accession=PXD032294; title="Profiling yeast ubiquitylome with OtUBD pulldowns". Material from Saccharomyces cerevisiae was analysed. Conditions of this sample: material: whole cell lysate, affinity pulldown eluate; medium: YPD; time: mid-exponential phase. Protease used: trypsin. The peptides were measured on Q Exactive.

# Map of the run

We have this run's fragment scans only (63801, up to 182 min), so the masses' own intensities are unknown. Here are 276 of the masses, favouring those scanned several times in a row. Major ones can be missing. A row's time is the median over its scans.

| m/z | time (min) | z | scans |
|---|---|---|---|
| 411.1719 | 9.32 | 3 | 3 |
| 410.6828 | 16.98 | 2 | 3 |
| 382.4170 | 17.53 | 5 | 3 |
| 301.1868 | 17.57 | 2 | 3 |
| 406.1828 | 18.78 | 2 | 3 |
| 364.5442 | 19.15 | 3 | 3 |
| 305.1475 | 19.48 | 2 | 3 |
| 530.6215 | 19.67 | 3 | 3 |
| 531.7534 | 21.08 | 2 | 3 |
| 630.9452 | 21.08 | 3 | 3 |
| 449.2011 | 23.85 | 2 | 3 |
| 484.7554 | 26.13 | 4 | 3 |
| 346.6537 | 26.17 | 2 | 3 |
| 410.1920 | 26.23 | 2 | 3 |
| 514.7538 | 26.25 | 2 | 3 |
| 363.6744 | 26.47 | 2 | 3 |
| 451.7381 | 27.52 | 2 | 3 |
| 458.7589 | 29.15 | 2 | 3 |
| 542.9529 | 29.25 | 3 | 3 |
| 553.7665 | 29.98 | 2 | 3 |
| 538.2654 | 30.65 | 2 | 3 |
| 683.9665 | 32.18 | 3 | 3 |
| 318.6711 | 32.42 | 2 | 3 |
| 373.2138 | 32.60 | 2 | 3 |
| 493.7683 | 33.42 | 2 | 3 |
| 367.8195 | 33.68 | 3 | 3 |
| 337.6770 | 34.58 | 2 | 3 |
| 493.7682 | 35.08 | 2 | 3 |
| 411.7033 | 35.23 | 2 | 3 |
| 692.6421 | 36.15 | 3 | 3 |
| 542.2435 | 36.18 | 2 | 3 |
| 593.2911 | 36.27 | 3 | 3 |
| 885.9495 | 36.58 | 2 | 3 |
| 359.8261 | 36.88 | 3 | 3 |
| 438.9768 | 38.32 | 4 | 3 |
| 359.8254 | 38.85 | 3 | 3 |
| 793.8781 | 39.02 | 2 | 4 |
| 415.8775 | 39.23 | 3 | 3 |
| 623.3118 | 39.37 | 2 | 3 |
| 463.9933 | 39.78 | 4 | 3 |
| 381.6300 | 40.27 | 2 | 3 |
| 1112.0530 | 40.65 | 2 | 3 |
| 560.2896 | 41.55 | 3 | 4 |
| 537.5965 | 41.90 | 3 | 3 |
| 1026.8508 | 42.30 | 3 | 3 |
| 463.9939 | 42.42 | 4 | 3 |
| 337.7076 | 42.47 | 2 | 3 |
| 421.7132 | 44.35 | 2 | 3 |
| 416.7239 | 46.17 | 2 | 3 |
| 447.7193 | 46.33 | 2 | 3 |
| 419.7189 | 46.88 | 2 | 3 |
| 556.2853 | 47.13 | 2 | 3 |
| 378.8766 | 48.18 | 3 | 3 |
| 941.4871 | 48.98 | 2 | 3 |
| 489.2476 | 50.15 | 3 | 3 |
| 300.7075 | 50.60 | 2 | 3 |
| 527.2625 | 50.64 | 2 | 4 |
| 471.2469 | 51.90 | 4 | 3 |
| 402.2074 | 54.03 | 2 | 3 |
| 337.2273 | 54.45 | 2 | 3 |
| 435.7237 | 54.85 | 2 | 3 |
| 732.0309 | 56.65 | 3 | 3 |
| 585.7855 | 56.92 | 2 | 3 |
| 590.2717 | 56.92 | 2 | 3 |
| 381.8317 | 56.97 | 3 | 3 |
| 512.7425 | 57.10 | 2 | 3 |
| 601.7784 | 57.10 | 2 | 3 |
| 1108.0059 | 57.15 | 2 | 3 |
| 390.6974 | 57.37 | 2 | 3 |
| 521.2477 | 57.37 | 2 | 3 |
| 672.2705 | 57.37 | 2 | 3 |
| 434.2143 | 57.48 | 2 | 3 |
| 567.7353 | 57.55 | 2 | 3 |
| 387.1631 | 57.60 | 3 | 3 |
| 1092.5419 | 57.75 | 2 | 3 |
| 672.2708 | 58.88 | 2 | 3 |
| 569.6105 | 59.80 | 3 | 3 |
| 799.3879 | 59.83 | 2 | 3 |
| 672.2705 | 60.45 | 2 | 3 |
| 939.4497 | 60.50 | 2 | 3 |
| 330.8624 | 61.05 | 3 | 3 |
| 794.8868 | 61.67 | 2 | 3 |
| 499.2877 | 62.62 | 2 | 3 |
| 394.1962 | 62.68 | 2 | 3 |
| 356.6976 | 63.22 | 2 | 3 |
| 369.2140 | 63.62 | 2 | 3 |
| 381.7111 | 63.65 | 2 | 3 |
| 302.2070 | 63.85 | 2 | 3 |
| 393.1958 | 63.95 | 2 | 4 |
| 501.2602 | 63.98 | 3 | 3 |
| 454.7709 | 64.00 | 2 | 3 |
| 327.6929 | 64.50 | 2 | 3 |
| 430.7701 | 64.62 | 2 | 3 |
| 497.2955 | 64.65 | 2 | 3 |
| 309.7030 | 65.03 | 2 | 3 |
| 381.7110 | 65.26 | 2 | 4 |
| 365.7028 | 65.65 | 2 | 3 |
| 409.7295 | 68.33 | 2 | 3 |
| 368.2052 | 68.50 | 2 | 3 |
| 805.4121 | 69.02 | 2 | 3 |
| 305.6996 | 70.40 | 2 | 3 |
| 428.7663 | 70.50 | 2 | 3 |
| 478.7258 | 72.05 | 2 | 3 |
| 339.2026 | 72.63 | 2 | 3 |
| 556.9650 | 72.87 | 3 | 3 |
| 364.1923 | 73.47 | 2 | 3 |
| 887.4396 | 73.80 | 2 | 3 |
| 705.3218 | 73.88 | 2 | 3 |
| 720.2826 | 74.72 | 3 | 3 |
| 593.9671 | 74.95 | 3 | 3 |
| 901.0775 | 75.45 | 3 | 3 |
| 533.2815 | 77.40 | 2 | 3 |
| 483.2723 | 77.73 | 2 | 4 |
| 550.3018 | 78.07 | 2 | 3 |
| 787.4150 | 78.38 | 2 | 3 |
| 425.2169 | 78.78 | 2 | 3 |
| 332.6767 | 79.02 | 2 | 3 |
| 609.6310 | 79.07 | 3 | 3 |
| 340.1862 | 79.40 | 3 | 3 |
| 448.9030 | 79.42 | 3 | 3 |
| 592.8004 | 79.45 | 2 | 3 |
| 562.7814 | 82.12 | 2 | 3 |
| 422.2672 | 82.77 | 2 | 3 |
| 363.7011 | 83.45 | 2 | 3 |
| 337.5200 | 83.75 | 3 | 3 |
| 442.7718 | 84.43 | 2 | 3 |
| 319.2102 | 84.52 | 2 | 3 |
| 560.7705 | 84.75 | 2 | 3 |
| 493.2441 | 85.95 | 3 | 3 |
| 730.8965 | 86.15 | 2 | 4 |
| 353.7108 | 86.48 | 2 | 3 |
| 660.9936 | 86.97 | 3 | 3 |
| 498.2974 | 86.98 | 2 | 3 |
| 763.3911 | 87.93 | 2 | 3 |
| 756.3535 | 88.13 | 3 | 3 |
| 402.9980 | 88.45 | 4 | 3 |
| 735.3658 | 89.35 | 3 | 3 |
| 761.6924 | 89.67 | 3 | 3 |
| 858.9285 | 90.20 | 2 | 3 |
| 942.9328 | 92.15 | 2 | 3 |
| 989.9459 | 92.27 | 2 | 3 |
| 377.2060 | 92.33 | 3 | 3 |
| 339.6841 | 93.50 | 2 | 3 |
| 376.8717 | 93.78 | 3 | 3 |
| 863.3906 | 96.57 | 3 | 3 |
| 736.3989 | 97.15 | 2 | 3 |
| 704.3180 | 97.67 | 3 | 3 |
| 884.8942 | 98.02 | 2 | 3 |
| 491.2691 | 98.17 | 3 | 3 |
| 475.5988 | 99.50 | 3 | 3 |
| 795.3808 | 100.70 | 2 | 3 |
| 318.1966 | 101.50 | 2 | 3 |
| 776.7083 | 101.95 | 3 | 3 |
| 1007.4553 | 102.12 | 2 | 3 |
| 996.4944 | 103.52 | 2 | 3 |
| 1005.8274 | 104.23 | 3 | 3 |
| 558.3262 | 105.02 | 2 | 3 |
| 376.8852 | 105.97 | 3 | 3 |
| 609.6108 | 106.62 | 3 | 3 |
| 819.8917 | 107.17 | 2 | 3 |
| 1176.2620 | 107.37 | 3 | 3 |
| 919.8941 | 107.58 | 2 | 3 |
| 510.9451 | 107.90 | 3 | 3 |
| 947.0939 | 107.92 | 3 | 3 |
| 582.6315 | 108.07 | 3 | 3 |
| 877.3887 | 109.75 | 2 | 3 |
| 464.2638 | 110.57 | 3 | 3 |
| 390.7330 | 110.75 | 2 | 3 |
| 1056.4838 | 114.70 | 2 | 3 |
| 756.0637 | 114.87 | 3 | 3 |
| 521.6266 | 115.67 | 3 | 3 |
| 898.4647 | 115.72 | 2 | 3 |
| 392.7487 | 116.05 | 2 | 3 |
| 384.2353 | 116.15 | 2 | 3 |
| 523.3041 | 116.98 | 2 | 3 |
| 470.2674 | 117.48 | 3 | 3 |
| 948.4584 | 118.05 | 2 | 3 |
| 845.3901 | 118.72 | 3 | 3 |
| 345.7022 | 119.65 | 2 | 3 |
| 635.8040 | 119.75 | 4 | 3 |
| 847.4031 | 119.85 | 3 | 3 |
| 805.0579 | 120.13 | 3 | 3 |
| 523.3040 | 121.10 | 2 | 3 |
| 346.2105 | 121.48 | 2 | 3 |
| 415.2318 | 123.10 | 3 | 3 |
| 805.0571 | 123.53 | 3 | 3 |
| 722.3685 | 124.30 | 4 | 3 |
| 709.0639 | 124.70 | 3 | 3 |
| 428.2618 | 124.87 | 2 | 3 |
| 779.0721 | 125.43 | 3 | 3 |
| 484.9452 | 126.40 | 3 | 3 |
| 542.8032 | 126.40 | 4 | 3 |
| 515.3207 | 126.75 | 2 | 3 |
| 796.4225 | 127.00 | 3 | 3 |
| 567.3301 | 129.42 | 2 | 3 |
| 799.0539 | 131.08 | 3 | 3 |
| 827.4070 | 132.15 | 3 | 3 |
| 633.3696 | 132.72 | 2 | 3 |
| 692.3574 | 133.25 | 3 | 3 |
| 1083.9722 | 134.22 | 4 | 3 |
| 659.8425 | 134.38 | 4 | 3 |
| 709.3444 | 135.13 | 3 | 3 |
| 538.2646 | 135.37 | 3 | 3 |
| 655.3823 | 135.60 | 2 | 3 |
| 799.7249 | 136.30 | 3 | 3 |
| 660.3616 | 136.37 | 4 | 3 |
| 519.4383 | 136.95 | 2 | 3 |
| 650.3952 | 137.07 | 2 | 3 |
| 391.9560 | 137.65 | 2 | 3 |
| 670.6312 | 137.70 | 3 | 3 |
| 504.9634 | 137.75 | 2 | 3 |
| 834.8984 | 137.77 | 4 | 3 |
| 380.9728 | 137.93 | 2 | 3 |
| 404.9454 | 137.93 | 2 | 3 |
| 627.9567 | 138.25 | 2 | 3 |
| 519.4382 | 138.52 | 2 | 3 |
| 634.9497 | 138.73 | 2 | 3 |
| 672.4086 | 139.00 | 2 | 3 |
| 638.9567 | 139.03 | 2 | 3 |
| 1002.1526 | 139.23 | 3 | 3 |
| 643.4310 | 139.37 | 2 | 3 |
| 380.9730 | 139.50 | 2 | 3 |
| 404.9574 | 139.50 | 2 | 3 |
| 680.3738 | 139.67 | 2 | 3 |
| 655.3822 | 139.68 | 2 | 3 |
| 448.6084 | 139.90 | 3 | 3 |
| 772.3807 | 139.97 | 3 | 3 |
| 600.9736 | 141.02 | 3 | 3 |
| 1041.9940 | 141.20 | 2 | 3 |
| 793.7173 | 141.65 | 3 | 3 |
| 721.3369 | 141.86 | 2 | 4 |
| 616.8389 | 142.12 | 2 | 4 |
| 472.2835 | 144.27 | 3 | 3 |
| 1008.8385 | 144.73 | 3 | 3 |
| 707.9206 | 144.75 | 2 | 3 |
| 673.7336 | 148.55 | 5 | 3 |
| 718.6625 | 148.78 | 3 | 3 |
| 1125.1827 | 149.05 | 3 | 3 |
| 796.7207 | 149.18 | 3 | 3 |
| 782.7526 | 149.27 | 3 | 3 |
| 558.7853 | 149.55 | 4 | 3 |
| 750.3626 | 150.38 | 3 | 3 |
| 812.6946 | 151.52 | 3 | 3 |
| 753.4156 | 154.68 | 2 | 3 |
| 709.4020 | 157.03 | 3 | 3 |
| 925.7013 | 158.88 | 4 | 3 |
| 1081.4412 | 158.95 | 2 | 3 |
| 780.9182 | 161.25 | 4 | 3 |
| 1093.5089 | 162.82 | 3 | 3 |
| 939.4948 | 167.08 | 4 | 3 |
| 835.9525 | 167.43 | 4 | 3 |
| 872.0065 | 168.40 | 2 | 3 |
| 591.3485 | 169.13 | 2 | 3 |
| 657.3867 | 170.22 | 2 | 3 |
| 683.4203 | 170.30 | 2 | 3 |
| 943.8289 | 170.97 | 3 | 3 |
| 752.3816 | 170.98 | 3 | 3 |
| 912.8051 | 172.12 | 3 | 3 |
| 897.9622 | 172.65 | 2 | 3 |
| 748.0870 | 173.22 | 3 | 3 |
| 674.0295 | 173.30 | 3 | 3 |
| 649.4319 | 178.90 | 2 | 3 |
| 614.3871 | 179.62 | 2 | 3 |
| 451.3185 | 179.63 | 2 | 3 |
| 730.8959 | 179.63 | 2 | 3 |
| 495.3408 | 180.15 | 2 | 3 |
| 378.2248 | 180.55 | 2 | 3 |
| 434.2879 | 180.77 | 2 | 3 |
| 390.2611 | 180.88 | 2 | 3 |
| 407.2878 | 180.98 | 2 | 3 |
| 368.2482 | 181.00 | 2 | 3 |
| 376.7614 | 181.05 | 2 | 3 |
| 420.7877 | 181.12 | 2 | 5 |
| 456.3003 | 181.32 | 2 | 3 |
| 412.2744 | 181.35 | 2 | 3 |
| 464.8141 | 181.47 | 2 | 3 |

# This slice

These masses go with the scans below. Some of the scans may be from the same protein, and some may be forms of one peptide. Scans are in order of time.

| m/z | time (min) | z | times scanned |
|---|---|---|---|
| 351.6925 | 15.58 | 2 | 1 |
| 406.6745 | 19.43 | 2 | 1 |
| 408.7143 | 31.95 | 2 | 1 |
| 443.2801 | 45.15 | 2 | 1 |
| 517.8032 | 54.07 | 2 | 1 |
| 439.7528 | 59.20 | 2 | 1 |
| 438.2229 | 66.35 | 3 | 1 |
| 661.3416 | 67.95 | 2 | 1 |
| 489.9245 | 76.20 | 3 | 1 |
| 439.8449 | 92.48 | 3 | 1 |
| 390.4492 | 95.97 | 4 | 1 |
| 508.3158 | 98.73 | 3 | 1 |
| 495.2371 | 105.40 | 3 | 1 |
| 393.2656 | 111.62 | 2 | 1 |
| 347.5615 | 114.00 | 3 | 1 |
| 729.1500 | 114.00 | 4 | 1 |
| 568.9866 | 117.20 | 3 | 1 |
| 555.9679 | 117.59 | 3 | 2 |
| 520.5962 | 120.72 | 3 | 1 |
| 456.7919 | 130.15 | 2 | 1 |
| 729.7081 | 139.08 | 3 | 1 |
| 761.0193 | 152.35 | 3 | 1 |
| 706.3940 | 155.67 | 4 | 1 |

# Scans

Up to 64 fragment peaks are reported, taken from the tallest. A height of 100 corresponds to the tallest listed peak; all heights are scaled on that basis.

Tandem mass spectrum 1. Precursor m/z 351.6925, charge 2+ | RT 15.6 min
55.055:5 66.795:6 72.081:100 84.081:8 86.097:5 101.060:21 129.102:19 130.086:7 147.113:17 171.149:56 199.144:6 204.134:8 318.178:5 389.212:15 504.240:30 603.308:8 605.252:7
Peptide: VVDAGNK - firm, 99%
Assigned peaks: 72.08 [imm(V)] | 84.08 [imm(K-NH3)] | 129.10 [y1-H2O+] | 130.09 [y1-NH3+] | 147.11 [y1+] | 171.15 [a2+] | 199.14 [b2+] | 318.18 [y3+] | 389.21 [y4+] | 504.24 [y5+] | 603.31 [y6+]

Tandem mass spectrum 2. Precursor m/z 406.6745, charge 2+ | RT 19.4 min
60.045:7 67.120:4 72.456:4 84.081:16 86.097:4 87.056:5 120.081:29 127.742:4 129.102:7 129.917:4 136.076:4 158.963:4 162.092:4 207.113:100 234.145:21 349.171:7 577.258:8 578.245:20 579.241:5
Peptide: not identified

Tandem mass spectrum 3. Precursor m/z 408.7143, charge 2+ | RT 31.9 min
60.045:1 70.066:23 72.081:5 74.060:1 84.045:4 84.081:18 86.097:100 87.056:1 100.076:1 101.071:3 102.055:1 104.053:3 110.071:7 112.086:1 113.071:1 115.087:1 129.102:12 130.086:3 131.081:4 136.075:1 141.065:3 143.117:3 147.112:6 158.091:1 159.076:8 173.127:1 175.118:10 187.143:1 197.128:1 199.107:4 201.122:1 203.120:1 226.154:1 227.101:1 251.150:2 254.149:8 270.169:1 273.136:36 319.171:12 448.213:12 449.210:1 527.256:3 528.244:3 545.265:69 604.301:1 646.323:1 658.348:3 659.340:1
Peptide: ASLPEGSR - firm, 99%
Assigned peaks: 60.05 [imm(S)] | 70.07 [imm(P)] | 84.05 [imm(E-H2O)] | 86.10 [imm(L/I)] | 102.06 [imm(E)] | 112.09 [imm(R-NH3)] | 131.08 [a2+] | 141.07 [b2-H2O+] | 158.09 [y1-NH3+] | 159.08 [b2+] | 173.13 [internal-SL-CO] | 175.12 [y1+] | 199.11 [internal-PE-CO] | 201.12 [internal-SL] | 227.10 [internal-PE] | 254.15 [b3-H2O+] | 273.14 [y5++] | 319.17 [y3+] | 448.21 [y4+] | 527.26 [y5-H2O+] | 528.24 [y5-NH3+] | 545.27 [y5+] | 658.35 [y6+]

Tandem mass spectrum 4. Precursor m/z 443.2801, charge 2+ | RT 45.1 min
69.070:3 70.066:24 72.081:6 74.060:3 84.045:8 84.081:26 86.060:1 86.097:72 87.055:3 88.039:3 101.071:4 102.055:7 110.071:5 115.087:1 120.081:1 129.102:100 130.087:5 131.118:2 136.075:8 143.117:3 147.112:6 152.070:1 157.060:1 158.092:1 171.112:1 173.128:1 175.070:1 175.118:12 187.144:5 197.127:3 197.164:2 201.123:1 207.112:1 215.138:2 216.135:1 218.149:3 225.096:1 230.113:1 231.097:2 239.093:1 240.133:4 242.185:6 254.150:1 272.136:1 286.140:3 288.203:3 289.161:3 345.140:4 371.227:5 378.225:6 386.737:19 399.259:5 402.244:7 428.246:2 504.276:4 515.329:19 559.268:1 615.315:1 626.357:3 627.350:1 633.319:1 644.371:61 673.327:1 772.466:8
Peptide: IKELINR - good, 85% or LKELINR - speculative, 15%
Assigned peaks for the first candidate: 84.05 [imm(E-H2O)] | 84.08 [imm(K-NH3)] | 86.10 [imm(L/I)] | 87.06 [imm(N)] | 102.06 [imm(E)] | 158.09 [y1-NH3+] | 175.12 [y1+] | 242.19 [b2+] | 272.14 [y2-NH3+] | 289.16 [y2+] | 371.23 [b3+] | 378.23 [y6-NH3++] | 386.74 [y6++] | 402.24 [y3+] | 515.33 [y4+] | 626.36 [y5-H2O+] | 627.35 [y5-NH3+] | 644.37 [y5+] | 772.47 [y6+]

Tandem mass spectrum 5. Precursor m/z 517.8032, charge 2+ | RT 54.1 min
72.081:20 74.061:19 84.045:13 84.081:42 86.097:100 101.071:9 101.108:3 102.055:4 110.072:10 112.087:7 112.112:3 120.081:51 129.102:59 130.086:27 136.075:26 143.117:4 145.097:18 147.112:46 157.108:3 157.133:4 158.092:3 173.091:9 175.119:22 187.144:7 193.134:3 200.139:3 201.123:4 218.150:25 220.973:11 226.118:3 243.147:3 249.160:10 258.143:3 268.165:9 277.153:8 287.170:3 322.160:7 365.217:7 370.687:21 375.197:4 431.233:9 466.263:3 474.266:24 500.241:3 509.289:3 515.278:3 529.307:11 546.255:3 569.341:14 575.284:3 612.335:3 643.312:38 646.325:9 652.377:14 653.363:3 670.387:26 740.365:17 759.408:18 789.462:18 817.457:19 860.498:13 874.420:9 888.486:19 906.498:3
Peptide: RVIAETFAK - firm, 99%
Assigned peaks: 72.08 [imm(V)] | 74.06 [imm(T)] | 84.05 [imm(E-H2O)] | 84.08 [imm(K-NH3)] | 86.10 [imm(L/I)] | 101.11 [imm(K)] | 102.06 [imm(E)] | 112.09 [imm(R-NH3)] | 120.08 [imm(F)] | 129.10 [y1-H2O+] | 130.09 [y1-NH3+] | 147.11 [y1+] | 200.14 [y2-H2O+] | 201.12 [y2-NH3+] | 218.15 [y2+] | 365.22 [y3+] | 431.23 [y8-NH3++] | 466.26 [y4+] | 509.29 [precursor-NH3++] | 569.34 [b5+] | 652.38 [b6-H2O+] | 653.36 [b6-NH3+] | 670.39 [b6+] | 789.46 [a7+] | 817.46 [b7+] | 860.50 [a8+] | 888.49 [b8+]

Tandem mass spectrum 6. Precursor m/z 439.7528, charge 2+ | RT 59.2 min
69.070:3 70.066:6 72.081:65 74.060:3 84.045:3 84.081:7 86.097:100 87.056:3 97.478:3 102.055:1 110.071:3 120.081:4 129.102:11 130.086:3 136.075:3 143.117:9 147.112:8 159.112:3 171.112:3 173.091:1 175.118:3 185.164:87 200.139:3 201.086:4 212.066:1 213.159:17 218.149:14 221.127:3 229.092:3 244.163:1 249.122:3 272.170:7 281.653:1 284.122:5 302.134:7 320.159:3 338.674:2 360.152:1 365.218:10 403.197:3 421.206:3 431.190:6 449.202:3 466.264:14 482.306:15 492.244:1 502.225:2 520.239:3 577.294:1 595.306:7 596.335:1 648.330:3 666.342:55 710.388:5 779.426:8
Compared with scan 5, the neutral mass is about 156.10 Da lighter. The peaks in common include scan 5's y1+, y2+, y3+ and y4+.
Peptide: VIAETFAK - firm, 99%
Assigned peaks: 72.08 [imm(V)] | 74.06 [imm(T)] | 84.05 [imm(E-H2O)] | 84.08 [imm(K-NH3)] | 86.10 [imm(L/I)] | 102.06 [imm(E)] | 120.08 [imm(F)] | 129.10 [y1-H2O+] | 130.09 [y1-NH3+] | 147.11 [y1+] | 173.09 [internal-AE-CO] | 185.16 [a2+] | 200.14 [y2-H2O+] | 201.09 [internal-AE] | 213.16 [b2+] | 218.15 [y2+] | 221.13 [internal-TF-CO] | 249.12 [internal-TF] | 284.12 [internal-AET-H2O] | 302.13 [internal-AET] | 320.16 [internal-TFA] | 365.22 [y3+] | 449.20 [internal-AETF] | 466.26 [y4+] | 577.29 [y5-H2O+] | 595.31 [y5+] | 648.33 [y6-H2O+] | 666.34 [y6+] | 779.43 [y7+]

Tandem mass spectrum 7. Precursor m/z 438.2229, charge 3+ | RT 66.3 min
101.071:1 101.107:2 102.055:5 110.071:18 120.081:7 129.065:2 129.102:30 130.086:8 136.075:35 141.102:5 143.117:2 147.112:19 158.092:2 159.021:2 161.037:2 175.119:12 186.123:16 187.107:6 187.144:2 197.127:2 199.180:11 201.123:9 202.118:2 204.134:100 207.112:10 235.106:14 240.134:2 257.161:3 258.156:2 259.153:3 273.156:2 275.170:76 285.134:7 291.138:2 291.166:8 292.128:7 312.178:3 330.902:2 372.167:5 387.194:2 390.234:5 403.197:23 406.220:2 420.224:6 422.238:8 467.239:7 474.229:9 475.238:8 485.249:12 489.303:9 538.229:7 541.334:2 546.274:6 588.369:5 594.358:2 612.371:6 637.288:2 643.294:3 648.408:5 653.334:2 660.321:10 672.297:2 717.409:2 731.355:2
Peptide: HFSLPANAYHR - firm, 99%
Assigned peaks: 110.07 [imm(H)] | 120.08 [imm(F)] | 136.08 [imm(Y)] | 158.09 [y1-NH3+] | 175.12 [y1+] | 285.13 [b2+] | 312.18 [y2+] | 372.17 [b3+] | 467.24 [b4-H2O+] | 475.24 [y3+] | 485.25 [b4+] | 546.27 [y4+] | 643.29 [y5-NH3+] | 653.33 [b6+] | 660.32 [y5+] | 731.36 [y6+]

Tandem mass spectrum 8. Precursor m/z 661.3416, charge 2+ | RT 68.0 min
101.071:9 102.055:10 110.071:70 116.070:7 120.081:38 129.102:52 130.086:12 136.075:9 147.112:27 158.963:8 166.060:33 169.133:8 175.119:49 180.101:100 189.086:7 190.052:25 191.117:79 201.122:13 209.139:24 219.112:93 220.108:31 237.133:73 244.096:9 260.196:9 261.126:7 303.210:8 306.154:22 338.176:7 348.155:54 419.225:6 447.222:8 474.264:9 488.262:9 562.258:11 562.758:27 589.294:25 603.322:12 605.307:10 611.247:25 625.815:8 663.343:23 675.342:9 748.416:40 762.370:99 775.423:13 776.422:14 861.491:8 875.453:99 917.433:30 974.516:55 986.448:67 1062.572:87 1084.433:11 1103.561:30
Peptide: AFEVLSNEEKR - firm, 99%
Assigned peaks: 102.06 [imm(E)] | 120.08 [imm(F)] | 175.12 [y1+] | 191.12 [a2+] | 219.11 [b2+] | 303.21 [y2+] | 338.18 [y5++] | 348.16 [b3+] | 419.23 [a4+] | 447.22 [b4+] | 625.82 [y10++] | 675.34 [y5+] | 762.37 [y6+] | 875.45 [y7+] | 974.52 [y8+] | 1103.56 [y9+]

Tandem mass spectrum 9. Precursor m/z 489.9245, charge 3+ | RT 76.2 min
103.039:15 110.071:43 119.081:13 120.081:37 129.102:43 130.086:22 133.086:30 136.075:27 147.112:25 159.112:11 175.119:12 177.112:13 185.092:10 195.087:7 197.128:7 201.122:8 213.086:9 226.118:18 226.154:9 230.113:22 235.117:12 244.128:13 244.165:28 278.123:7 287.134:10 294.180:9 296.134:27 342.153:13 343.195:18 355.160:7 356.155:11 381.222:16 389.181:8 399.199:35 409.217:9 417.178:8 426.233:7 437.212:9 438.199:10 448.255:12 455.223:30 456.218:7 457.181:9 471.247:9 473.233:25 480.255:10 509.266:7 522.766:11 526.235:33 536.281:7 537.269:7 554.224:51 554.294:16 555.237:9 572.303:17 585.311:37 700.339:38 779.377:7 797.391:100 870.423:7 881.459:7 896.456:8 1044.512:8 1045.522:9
Peptide: TQGSVVVPDGFHPK - firm, 99%
Assigned peaks: 110.07 [imm(H)] | 120.08 [imm(F)] | 129.10 [y1-H2O+] | 130.09 [y1-NH3+] | 147.11 [y1+] | 197.13 [internal-VP] | 213.09 [b2-NH3+] | 226.12 [internal-GSV-H2O] | 226.15 [y2-H2O+] | 230.11 [b2+] | 235.12 [internal-HP] | 244.13 [internal-GSV] | 244.17 [y2+] | 287.13 [b3+] | 342.15 [internal-GFH] | 343.20 [internal-GSVV] | 356.16 [b4-H2O+] | 381.22 [y3+] | 399.20 [y7++] | 417.18 [internal-PDGF] | 455.22 [b5-H2O+] | 457.18 [internal-DGFH] | 473.23 [b5+] | 554.29 [b6-H2O+] | 572.30 [b6+] | 585.31 [y5+] | 700.34 [y6+] | 779.38 [y7-H2O+] | 797.39 [y7+] | 896.46 [y8+]

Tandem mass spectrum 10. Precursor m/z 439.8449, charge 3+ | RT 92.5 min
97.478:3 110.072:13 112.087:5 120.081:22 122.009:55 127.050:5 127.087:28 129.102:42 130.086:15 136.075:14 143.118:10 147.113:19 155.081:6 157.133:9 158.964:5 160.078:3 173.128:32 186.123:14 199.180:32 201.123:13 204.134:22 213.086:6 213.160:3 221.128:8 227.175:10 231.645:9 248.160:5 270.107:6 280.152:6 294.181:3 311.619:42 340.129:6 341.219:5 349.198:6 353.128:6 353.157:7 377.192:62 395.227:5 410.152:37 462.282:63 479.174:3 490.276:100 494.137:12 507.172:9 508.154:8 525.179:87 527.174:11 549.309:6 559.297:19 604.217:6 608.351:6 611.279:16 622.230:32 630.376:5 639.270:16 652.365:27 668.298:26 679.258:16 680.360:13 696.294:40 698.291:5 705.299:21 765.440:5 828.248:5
Peptide: RYGIC[+45.9877]GPN[+0.9840]GC[+45.9877]GK - firm, 99%
Assigned peaks: 112.09 [imm(R-NH3)] | 127.09 [internal-GP-CO] | 129.10 [y1-H2O+] | 130.09 [y1-NH3+] | 136.08 [imm(Y)] | 147.11 [y1+] | 155.08 [internal-GP] | 186.12 [y2-H2O+] | 204.13 [y2+] | 213.09 [internal-PN[+0.9840]] | 270.11 [internal-GPN[+0.9840]] | 311.62 [y6++] | 340.13 [y7++] | 349.20 [a3+] | 353.13 [y3+] | 377.19 [b3+] | 410.15 [y4+] | 462.28 [a4+] | 490.28 [b4+] | 508.15 [y5-NH3+] | 525.18 [y5+] | 611.28 [a5+] | 622.23 [y6+] | 639.27 [b5+] | 668.30 [a6+] | 679.26 [y7+] | 696.29 [b6+] | 828.25 [y8+]

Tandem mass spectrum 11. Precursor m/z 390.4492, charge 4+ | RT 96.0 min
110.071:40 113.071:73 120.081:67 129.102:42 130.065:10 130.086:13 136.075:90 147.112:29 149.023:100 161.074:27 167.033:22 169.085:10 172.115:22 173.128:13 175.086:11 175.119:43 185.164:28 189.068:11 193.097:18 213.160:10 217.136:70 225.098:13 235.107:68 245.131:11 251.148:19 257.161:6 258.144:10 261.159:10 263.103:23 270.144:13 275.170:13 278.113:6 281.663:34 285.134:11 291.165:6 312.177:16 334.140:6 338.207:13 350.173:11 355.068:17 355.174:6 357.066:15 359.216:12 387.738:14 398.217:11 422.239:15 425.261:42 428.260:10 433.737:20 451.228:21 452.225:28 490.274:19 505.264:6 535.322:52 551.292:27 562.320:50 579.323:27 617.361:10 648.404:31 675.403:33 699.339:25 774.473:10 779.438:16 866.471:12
Peptide: DFASSGGYVLHLHR - firm, 99%
Assigned peaks: 110.07 [imm(H)] | 120.08 [imm(F)] | 136.08 [imm(Y)] | 175.12 [y1+] | 235.11 [a2+] | 263.10 [b2+] | 278.11 [internal-GGY] | 281.66 [y4++] | 312.18 [y2+] | 334.14 [b3+] | 338.21 [y5++] | 387.74 [y6++] | 425.26 [y3+] | 562.32 [y4+] | 675.40 [y5+] | 774.47 [y6+]

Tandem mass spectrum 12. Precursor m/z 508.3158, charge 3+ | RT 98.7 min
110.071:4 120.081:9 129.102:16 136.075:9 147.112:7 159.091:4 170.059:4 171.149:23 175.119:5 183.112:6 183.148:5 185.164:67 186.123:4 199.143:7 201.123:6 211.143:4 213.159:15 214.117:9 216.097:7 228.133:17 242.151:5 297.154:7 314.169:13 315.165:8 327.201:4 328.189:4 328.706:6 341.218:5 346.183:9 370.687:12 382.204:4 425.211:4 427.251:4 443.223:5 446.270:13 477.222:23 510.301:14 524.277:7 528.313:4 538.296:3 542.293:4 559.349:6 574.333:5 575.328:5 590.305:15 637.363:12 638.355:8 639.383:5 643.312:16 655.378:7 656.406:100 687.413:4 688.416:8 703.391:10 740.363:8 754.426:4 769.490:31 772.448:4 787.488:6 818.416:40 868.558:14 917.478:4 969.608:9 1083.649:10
Peptide: VIGAVNTVIPLGNKK - firm, 99%
Assigned peaks: 129.10 [y1-H2O+] | 147.11 [y1+] | 183.11 [internal-TV-H2O] | 183.15 [internal-IP-CO] | 185.16 [a2+] | 186.12 [internal-VN-CO] | 201.12 [internal-TV] | 211.14 [internal-IP] | 213.16 [b2+] | 214.12 [internal-VN] | 216.10 [internal-NT] | 228.13 [internal-GAV] | 242.15 [internal-IGA] | 297.15 [internal-VNT-H2O] | 315.17 [internal-VNT] | 328.71 [y6++] | 341.22 [b4+] | 382.20 [internal-PLGN] | 446.27 [y4+] | 510.30 [internal-PLGNK] | 559.35 [y5+] | 637.36 [b7-H2O+] | 638.36 [b7-NH3+] | 639.38 [y6-NH3+] | 655.38 [b7+] | 656.41 [y6+] | 769.49 [y7+] | 868.56 [y8+] | 969.61 [y9+] | 1083.65 [y10+]

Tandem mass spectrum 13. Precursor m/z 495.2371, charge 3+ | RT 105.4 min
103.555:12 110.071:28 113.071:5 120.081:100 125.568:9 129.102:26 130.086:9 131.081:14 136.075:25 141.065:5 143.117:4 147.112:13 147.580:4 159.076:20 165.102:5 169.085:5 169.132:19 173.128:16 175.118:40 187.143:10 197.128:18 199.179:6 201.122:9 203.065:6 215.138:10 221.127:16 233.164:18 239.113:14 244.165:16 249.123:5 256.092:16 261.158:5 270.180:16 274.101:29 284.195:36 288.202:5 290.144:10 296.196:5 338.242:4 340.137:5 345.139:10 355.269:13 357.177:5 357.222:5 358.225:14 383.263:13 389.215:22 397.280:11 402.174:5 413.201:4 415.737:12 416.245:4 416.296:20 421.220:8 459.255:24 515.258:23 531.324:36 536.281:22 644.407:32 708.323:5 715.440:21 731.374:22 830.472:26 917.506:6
Peptide: HTYLFNGDFVDR - firm, 99%
Assigned peaks: 110.07 [imm(H)] | 120.08 [imm(F)] | 136.08 [imm(Y)] | 175.12 [y1+] | 239.11 [b2+] | 249.12 [b4-H2O++] | 290.14 [y2+] | 389.22 [y3+] | 402.17 [b3+] | 515.26 [b4+] | 536.28 [y4+] | 708.32 [y6+]

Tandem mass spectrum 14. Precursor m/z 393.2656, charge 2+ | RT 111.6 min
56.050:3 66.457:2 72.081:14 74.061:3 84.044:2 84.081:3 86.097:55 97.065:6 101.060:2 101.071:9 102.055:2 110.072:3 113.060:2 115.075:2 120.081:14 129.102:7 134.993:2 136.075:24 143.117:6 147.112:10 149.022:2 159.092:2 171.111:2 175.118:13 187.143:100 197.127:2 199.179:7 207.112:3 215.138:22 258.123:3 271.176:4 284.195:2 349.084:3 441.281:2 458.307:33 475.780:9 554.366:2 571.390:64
Peptide: TLLGIIR - good, 90%
Assigned peaks: 74.06 [a1+] | 86.10 [imm(L/I)] | 143.12 [internal-LG-CO] | 171.11 [internal-LG] | 175.12 [y1+] | 187.14 [a2+] | 197.13 [b2-H2O+] | 215.14 [b2+] | 271.18 [y2-NH3+] | 284.20 [internal-LLG] | 441.28 [y4-NH3+] | 458.31 [y4+] | 554.37 [y5-NH3+] | 571.39 [y5+]

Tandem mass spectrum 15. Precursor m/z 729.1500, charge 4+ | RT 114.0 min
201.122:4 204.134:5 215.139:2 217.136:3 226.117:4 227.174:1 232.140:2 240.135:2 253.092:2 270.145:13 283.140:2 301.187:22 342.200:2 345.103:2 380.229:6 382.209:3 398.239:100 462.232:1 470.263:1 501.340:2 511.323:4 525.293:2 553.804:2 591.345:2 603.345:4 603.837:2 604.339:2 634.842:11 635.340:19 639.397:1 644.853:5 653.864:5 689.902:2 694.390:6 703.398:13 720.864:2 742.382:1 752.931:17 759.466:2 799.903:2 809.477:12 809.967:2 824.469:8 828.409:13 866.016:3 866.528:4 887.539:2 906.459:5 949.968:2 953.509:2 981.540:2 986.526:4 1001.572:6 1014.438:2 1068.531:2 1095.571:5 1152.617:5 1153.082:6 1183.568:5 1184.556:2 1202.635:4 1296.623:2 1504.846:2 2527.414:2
Peptide: RKPGTVGQPQGVTVVILDDNDNVLPPGK - firm, 99%
Assigned peaks: 201.12 [internal-TV] | 204.13 [y2+] | 226.12 [internal-QP] | 227.17 [internal-IL] | 283.14 [internal-GQP] | 301.19 [y3+] | 342.20 [internal-ILD] | 345.10 [internal-DDN] | 380.23 [y4-H2O+] | 382.21 [internal-VGQP] | 398.24 [y4+] | 511.32 [y5+] | 525.29 [b10++] | 553.80 [b11++] | 603.35 [b12++] | 639.40 [b6+] | 644.85 [b13-H2O++] | 653.86 [b13++] | 694.39 [b14-H2O++] | 703.40 [b14++] | 752.93 [b15++] | 809.48 [b16++] | 824.47 [b8+] | 866.02 [b17++] | 953.51 [y9+] | 1068.53 [y10+] | 1095.57 [b21++] | 1152.62 [b22++] | 1183.57 [y11+] | 1296.62 [y12+] | 1504.85 [b15+]

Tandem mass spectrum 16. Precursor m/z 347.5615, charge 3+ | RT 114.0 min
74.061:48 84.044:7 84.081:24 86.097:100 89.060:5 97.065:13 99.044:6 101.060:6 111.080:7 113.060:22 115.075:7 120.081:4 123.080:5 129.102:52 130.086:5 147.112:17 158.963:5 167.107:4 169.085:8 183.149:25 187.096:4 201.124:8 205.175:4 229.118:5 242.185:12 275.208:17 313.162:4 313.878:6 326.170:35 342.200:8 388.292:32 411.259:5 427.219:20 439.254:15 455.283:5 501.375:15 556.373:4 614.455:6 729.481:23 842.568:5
Peptide: TPLDILLKK - firm, 99%
Assigned peaks: 74.06 [y1++] | 84.08 [imm(K-NH3)] | 86.10 [imm(L/I)] | 129.10 [y1-H2O+] | 130.09 [y1-NH3+] | 147.11 [y1+] | 201.12 [internal-LD-CO] | 229.12 [internal-LD] | 242.19 [internal-LK] | 275.21 [y2+] | 313.88 [y8+++] | 326.17 [internal-PLD] | 342.20 [internal-LDI] | 388.29 [y3+] | 427.22 [b4+] | 439.25 [internal-PLDI] | 455.28 [internal-LDIL] | 501.38 [y4+] | 614.46 [y5+] | 729.48 [y6+] | 842.57 [y7+]

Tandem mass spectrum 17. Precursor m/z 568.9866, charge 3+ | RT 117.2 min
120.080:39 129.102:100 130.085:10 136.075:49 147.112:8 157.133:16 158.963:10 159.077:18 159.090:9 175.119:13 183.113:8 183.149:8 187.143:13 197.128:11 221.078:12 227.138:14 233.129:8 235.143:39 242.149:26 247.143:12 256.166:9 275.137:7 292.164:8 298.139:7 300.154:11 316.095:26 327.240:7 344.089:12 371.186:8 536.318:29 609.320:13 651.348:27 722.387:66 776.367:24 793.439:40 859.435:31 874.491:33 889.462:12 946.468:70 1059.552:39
Peptide: KYVAAIISHADTLFR - firm, 99%
Assigned peaks: 120.08 [imm(F)] | 136.08 [imm(Y)] | 175.12 [y1+] | 242.15 [internal-VAA] | 256.17 [internal-AAI] | 275.14 [b2-NH3+] | 292.16 [b2+] | 536.32 [y4+] | 651.35 [y5+] | 722.39 [y6+] | 859.44 [y7+] | 946.47 [y8+] | 1059.55 [y9+]

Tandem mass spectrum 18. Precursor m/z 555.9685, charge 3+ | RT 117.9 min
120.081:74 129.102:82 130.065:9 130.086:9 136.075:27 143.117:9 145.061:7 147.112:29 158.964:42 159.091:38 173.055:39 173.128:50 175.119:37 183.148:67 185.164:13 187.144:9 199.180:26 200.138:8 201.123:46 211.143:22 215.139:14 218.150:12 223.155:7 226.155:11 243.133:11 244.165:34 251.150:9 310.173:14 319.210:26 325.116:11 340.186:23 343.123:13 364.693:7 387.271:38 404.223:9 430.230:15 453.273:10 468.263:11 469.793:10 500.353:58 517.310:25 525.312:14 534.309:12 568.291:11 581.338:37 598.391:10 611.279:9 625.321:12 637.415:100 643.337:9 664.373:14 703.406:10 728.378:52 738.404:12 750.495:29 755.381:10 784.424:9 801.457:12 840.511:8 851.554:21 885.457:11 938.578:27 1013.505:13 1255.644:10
Peptide: ISPIELDGIM[+15.9949]LSHPK - firm, 99%
Assigned peaks: 129.10 [y1-H2O+] | 130.09 [y1-NH3+] | 147.11 [y1+] | 173.13 [a2+] | 201.12 [b2+] | 226.16 [y2-H2O+] | 244.17 [y2+] | 340.19 [internal-PIE] | 364.69 [y6++] | 453.27 [internal-PIEL] | 468.26 [y4+] | 581.34 [y5+] | 625.32 [internal-PIELDG] | 664.37 [y6-CH4SO+] | 728.38 [y6+] | 1013.51 [y9+] | 1255.64 [y11+]

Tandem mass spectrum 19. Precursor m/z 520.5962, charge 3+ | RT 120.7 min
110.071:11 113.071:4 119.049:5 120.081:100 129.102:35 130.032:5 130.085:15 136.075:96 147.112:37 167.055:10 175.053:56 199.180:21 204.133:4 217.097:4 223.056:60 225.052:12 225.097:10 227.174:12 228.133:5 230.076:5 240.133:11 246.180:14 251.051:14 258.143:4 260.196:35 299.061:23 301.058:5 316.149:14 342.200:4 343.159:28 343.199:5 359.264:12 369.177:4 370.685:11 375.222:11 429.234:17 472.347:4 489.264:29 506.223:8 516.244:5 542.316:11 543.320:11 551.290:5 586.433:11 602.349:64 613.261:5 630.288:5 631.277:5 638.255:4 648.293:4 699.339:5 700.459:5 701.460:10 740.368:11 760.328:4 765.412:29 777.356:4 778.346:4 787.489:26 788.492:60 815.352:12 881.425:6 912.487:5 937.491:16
Peptide: EKEFNFYLNDLK - firm, 99%
Assigned peaks: 120.08 [imm(F)] | 129.10 [y1-H2O+] | 130.09 [y1-NH3+] | 136.08 [imm(Y)] | 147.11 [y1+] | 228.13 [internal-LN] | 230.08 [internal-ND] | 240.13 [b2-H2O+] | 258.14 [b2+] | 260.20 [y2+] | 343.16 [internal-LND] | 369.18 [b3-H2O+] | 375.22 [y3+] | 489.26 [y4+] | 506.22 [internal-YLND] | 516.24 [b4-H2O+] | 602.35 [y5+] | 630.29 [b5-H2O+] | 648.29 [b5+] | 765.41 [y6+] | 777.36 [b6-H2O+] | 912.49 [y7+]

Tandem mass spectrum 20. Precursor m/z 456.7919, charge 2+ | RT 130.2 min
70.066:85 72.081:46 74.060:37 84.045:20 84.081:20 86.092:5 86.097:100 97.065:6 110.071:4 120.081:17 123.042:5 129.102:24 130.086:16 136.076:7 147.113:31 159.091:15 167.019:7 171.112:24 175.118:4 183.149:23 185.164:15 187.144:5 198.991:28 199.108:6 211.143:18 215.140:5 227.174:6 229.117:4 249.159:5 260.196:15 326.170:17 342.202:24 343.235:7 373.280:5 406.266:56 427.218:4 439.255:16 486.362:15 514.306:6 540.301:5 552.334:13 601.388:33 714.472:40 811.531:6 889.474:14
Compared with scan 16, the neutral mass is about 128.09 Da lighter. Recurring here: scan 16's b4+ and y1+. Moved by the same mass: that scan's y3+ to 260.20 (y2+ here), y4+ to 373.28 (y3+ here), y5+ to 486.36 (y4+ here), y6+ to 601.39 (y5+ here), y7+ to 714.47 (y6+ here).
Peptide: TPLDILLK - firm, 99%
Assigned peaks: 70.07 [imm(P)] | 74.06 [a1+] | 84.08 [imm(K-NH3)] | 86.10 [imm(L/I)] | 129.10 [y1-H2O+] | 130.09 [y1-NH3+] | 147.11 [y1+] | 171.11 [a2+] | 183.15 [internal-PL-CO] | 199.11 [b2+] | 211.14 [internal-PL] | 227.17 [internal-IL] | 229.12 [internal-LD] | 260.20 [y2+] | 326.17 [internal-PLD] | 342.20 [internal-LDI] | 373.28 [y3+] | 406.27 [y7++] | 427.22 [b4+] | 439.26 [internal-PLDI] | 486.36 [y4+] | 540.30 [b5+] | 552.33 [internal-PLDIL] | 601.39 [y5+] | 714.47 [y6+] | 811.53 [y7+]

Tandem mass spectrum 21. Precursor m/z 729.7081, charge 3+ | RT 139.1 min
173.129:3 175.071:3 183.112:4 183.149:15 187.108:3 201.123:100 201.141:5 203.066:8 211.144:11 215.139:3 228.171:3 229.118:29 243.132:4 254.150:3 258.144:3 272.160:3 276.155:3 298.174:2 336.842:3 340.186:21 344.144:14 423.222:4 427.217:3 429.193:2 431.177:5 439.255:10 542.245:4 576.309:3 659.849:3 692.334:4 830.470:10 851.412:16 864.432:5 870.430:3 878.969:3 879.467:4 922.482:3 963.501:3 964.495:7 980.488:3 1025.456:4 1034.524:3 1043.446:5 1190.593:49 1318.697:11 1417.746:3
Peptide: DLDSPIEVKPEIGELEFEK - firm, 99%
Assigned peaks: 175.07 [internal-DS-CO] | 183.15 [internal-PI-CO] | 201.12 [a2+] | 203.07 [internal-DS] | 211.14 [internal-PI] | 215.14 [internal-IE-CO] | 228.17 [internal-VK] | 229.12 [b2+] | 243.13 [internal-IE] | 258.14 [y2-H2O+] | 276.16 [y2+] | 298.17 [internal-SPI] | 340.19 [internal-PIE] | 344.14 [b3+] | 423.22 [y3+] | 427.22 [internal-SPIE] | 429.19 [internal-EIGE] | 431.18 [b4+] | 439.26 [internal-PIEV] | 659.85 [y11++] | 851.41 [y7+] | 878.97 [y15++] | 879.47 [y15++ iso1] | 922.48 [y16++] | 964.50 [y8+] | 980.49 [b9-NH3+] | 1190.59 [y10+] | 1318.70 [y11+] | 1417.75 [y12+]

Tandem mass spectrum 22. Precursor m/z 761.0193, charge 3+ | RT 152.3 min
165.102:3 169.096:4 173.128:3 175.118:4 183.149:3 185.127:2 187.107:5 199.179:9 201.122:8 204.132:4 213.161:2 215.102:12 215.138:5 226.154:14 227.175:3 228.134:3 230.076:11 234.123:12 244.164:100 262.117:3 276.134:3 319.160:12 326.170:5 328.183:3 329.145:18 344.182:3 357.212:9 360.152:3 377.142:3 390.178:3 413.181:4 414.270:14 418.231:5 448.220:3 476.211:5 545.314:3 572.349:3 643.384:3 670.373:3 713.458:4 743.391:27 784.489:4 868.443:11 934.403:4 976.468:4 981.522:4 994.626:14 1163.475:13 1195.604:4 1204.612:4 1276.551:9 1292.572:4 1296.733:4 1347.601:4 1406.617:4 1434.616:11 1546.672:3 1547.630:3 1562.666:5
Peptide: VDNFQSALNDC[+45.9877]DEAIKLDPK - good, 90%
Assigned peaks: 187.11 [a2+] | 215.10 [b2+] | 226.15 [y2-H2O+] | 244.16 [y2+] | 326.17 [internal-LDP] | 329.15 [b3+] | 357.21 [internal-KLD] | 377.14 [internal-DNF] | 390.18 [internal-NFQ] | 448.22 [a4+] | 476.21 [b4+] | 713.46 [y6+] | 784.49 [y7+] | 1292.57 [y11+] | 1406.62 [y12+]

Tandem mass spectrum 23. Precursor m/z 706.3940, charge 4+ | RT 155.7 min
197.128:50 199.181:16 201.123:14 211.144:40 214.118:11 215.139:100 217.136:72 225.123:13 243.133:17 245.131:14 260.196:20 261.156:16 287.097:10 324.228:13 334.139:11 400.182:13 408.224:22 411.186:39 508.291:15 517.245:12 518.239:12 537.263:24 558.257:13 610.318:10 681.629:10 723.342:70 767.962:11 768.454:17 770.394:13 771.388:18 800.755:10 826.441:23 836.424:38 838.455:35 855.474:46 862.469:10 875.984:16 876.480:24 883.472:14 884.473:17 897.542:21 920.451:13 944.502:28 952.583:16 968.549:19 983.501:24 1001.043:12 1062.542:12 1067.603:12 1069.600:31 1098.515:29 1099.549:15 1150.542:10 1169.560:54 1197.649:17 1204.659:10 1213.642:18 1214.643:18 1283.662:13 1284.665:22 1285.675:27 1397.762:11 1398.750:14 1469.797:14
Peptide: VPILGNDIIHVGYNIHDHLVETIIK - good, 90%
Assigned peaks: 197.13 [b2+] | 260.20 [y2+] | 681.63 [y24++++] | 800.76 [y21+++] | 826.44 [y14++] | 838.46 [y22+++] | 875.98 [y15++] | 876.48 [y15++ iso1] | 944.50 [y16++] | 952.58 [y8+] | 1001.04 [y17++] | 1067.60 [y9+] | 1204.66 [y10+]

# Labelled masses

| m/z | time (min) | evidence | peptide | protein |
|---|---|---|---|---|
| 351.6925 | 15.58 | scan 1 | VVDAGNK | RPP0 |
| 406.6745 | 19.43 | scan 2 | unassigned | - |
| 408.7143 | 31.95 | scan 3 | ASLPEGSR | ARO1 |
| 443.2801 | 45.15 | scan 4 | IKELINR | PCS60 (or a close relative) |
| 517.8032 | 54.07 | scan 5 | RVIAETFAK | PCS60 |
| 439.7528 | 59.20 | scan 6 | VIAETFAK | PCS60 |
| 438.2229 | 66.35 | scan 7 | HFSLPANAYHR | MPT5 |
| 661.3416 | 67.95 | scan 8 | AFEVLSNEEKR | HLJ1 |
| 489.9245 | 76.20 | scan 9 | TQGSVVVPDGFHPK | PCS60 |
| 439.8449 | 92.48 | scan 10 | RYGIC[+45.9877]GPN[+0.9840]GC[+45.9877]GK | YEF3 |
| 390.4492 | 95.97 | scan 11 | DFASSGGYVLHLHR | ARO1 |
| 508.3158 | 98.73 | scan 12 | VIGAVNTVIPLGNKK | ARO1 |
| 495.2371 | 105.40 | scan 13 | HTYLFNGDFVDR | PPT1 |
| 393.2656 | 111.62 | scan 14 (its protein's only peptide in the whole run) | TLLGIIR | MCM7 (rests on one peptide) |
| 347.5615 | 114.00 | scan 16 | TPLDILLKK | ARO1 |
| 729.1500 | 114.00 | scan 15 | RKPGTVGQPQGVTVVILDDNDNVLPPGK | PCS60 |
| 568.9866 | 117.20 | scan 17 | KYVAAIISHADTLFR | PPT1 |
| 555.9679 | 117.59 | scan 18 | ISPIELDGIM[+15.9949]LSHPK | PCS60 |
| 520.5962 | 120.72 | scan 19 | EKEFNFYLNDLK | PCS60 |
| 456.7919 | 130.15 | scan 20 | TPLDILLK | ARO1 |
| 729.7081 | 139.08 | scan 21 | DLDSPIEVKPEIGELEFEK | BUD2 |
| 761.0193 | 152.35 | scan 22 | VDNFQSALNDC[+45.9877]DEAIKLDPK | PPT1 |
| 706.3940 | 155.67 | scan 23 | VPILGNDIIHVGYNIHDHLVETIIK | ARO1 |

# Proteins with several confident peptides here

- Scans 3, 11, 12, 16, 20 and 23: 6 peptides of Pentafunctional AROM polypeptide (ARO1, P08566). These scans cover residues 7-31, 61-68, 351-359, 984-997 and 1386-1400 of its 1588 residues.
- Scans 4, 5, 6, 9, 15, 18 and 19: 7 peptides of Oxalate--CoA ligase (PCS60, P38137). These scans cover residues 98-109, 255-268, 353-380, 433-439, 444-458 and 527-535 of its 543 residues. 1 of the peptides could also come from a close relative.
- Scans 13, 17 and 22: 3 peptides of Serine/threonine-protein phosphatase T (PPT1, P53043). These scans cover residues 59-78, 212-226 and 271-282 of its 513 residues.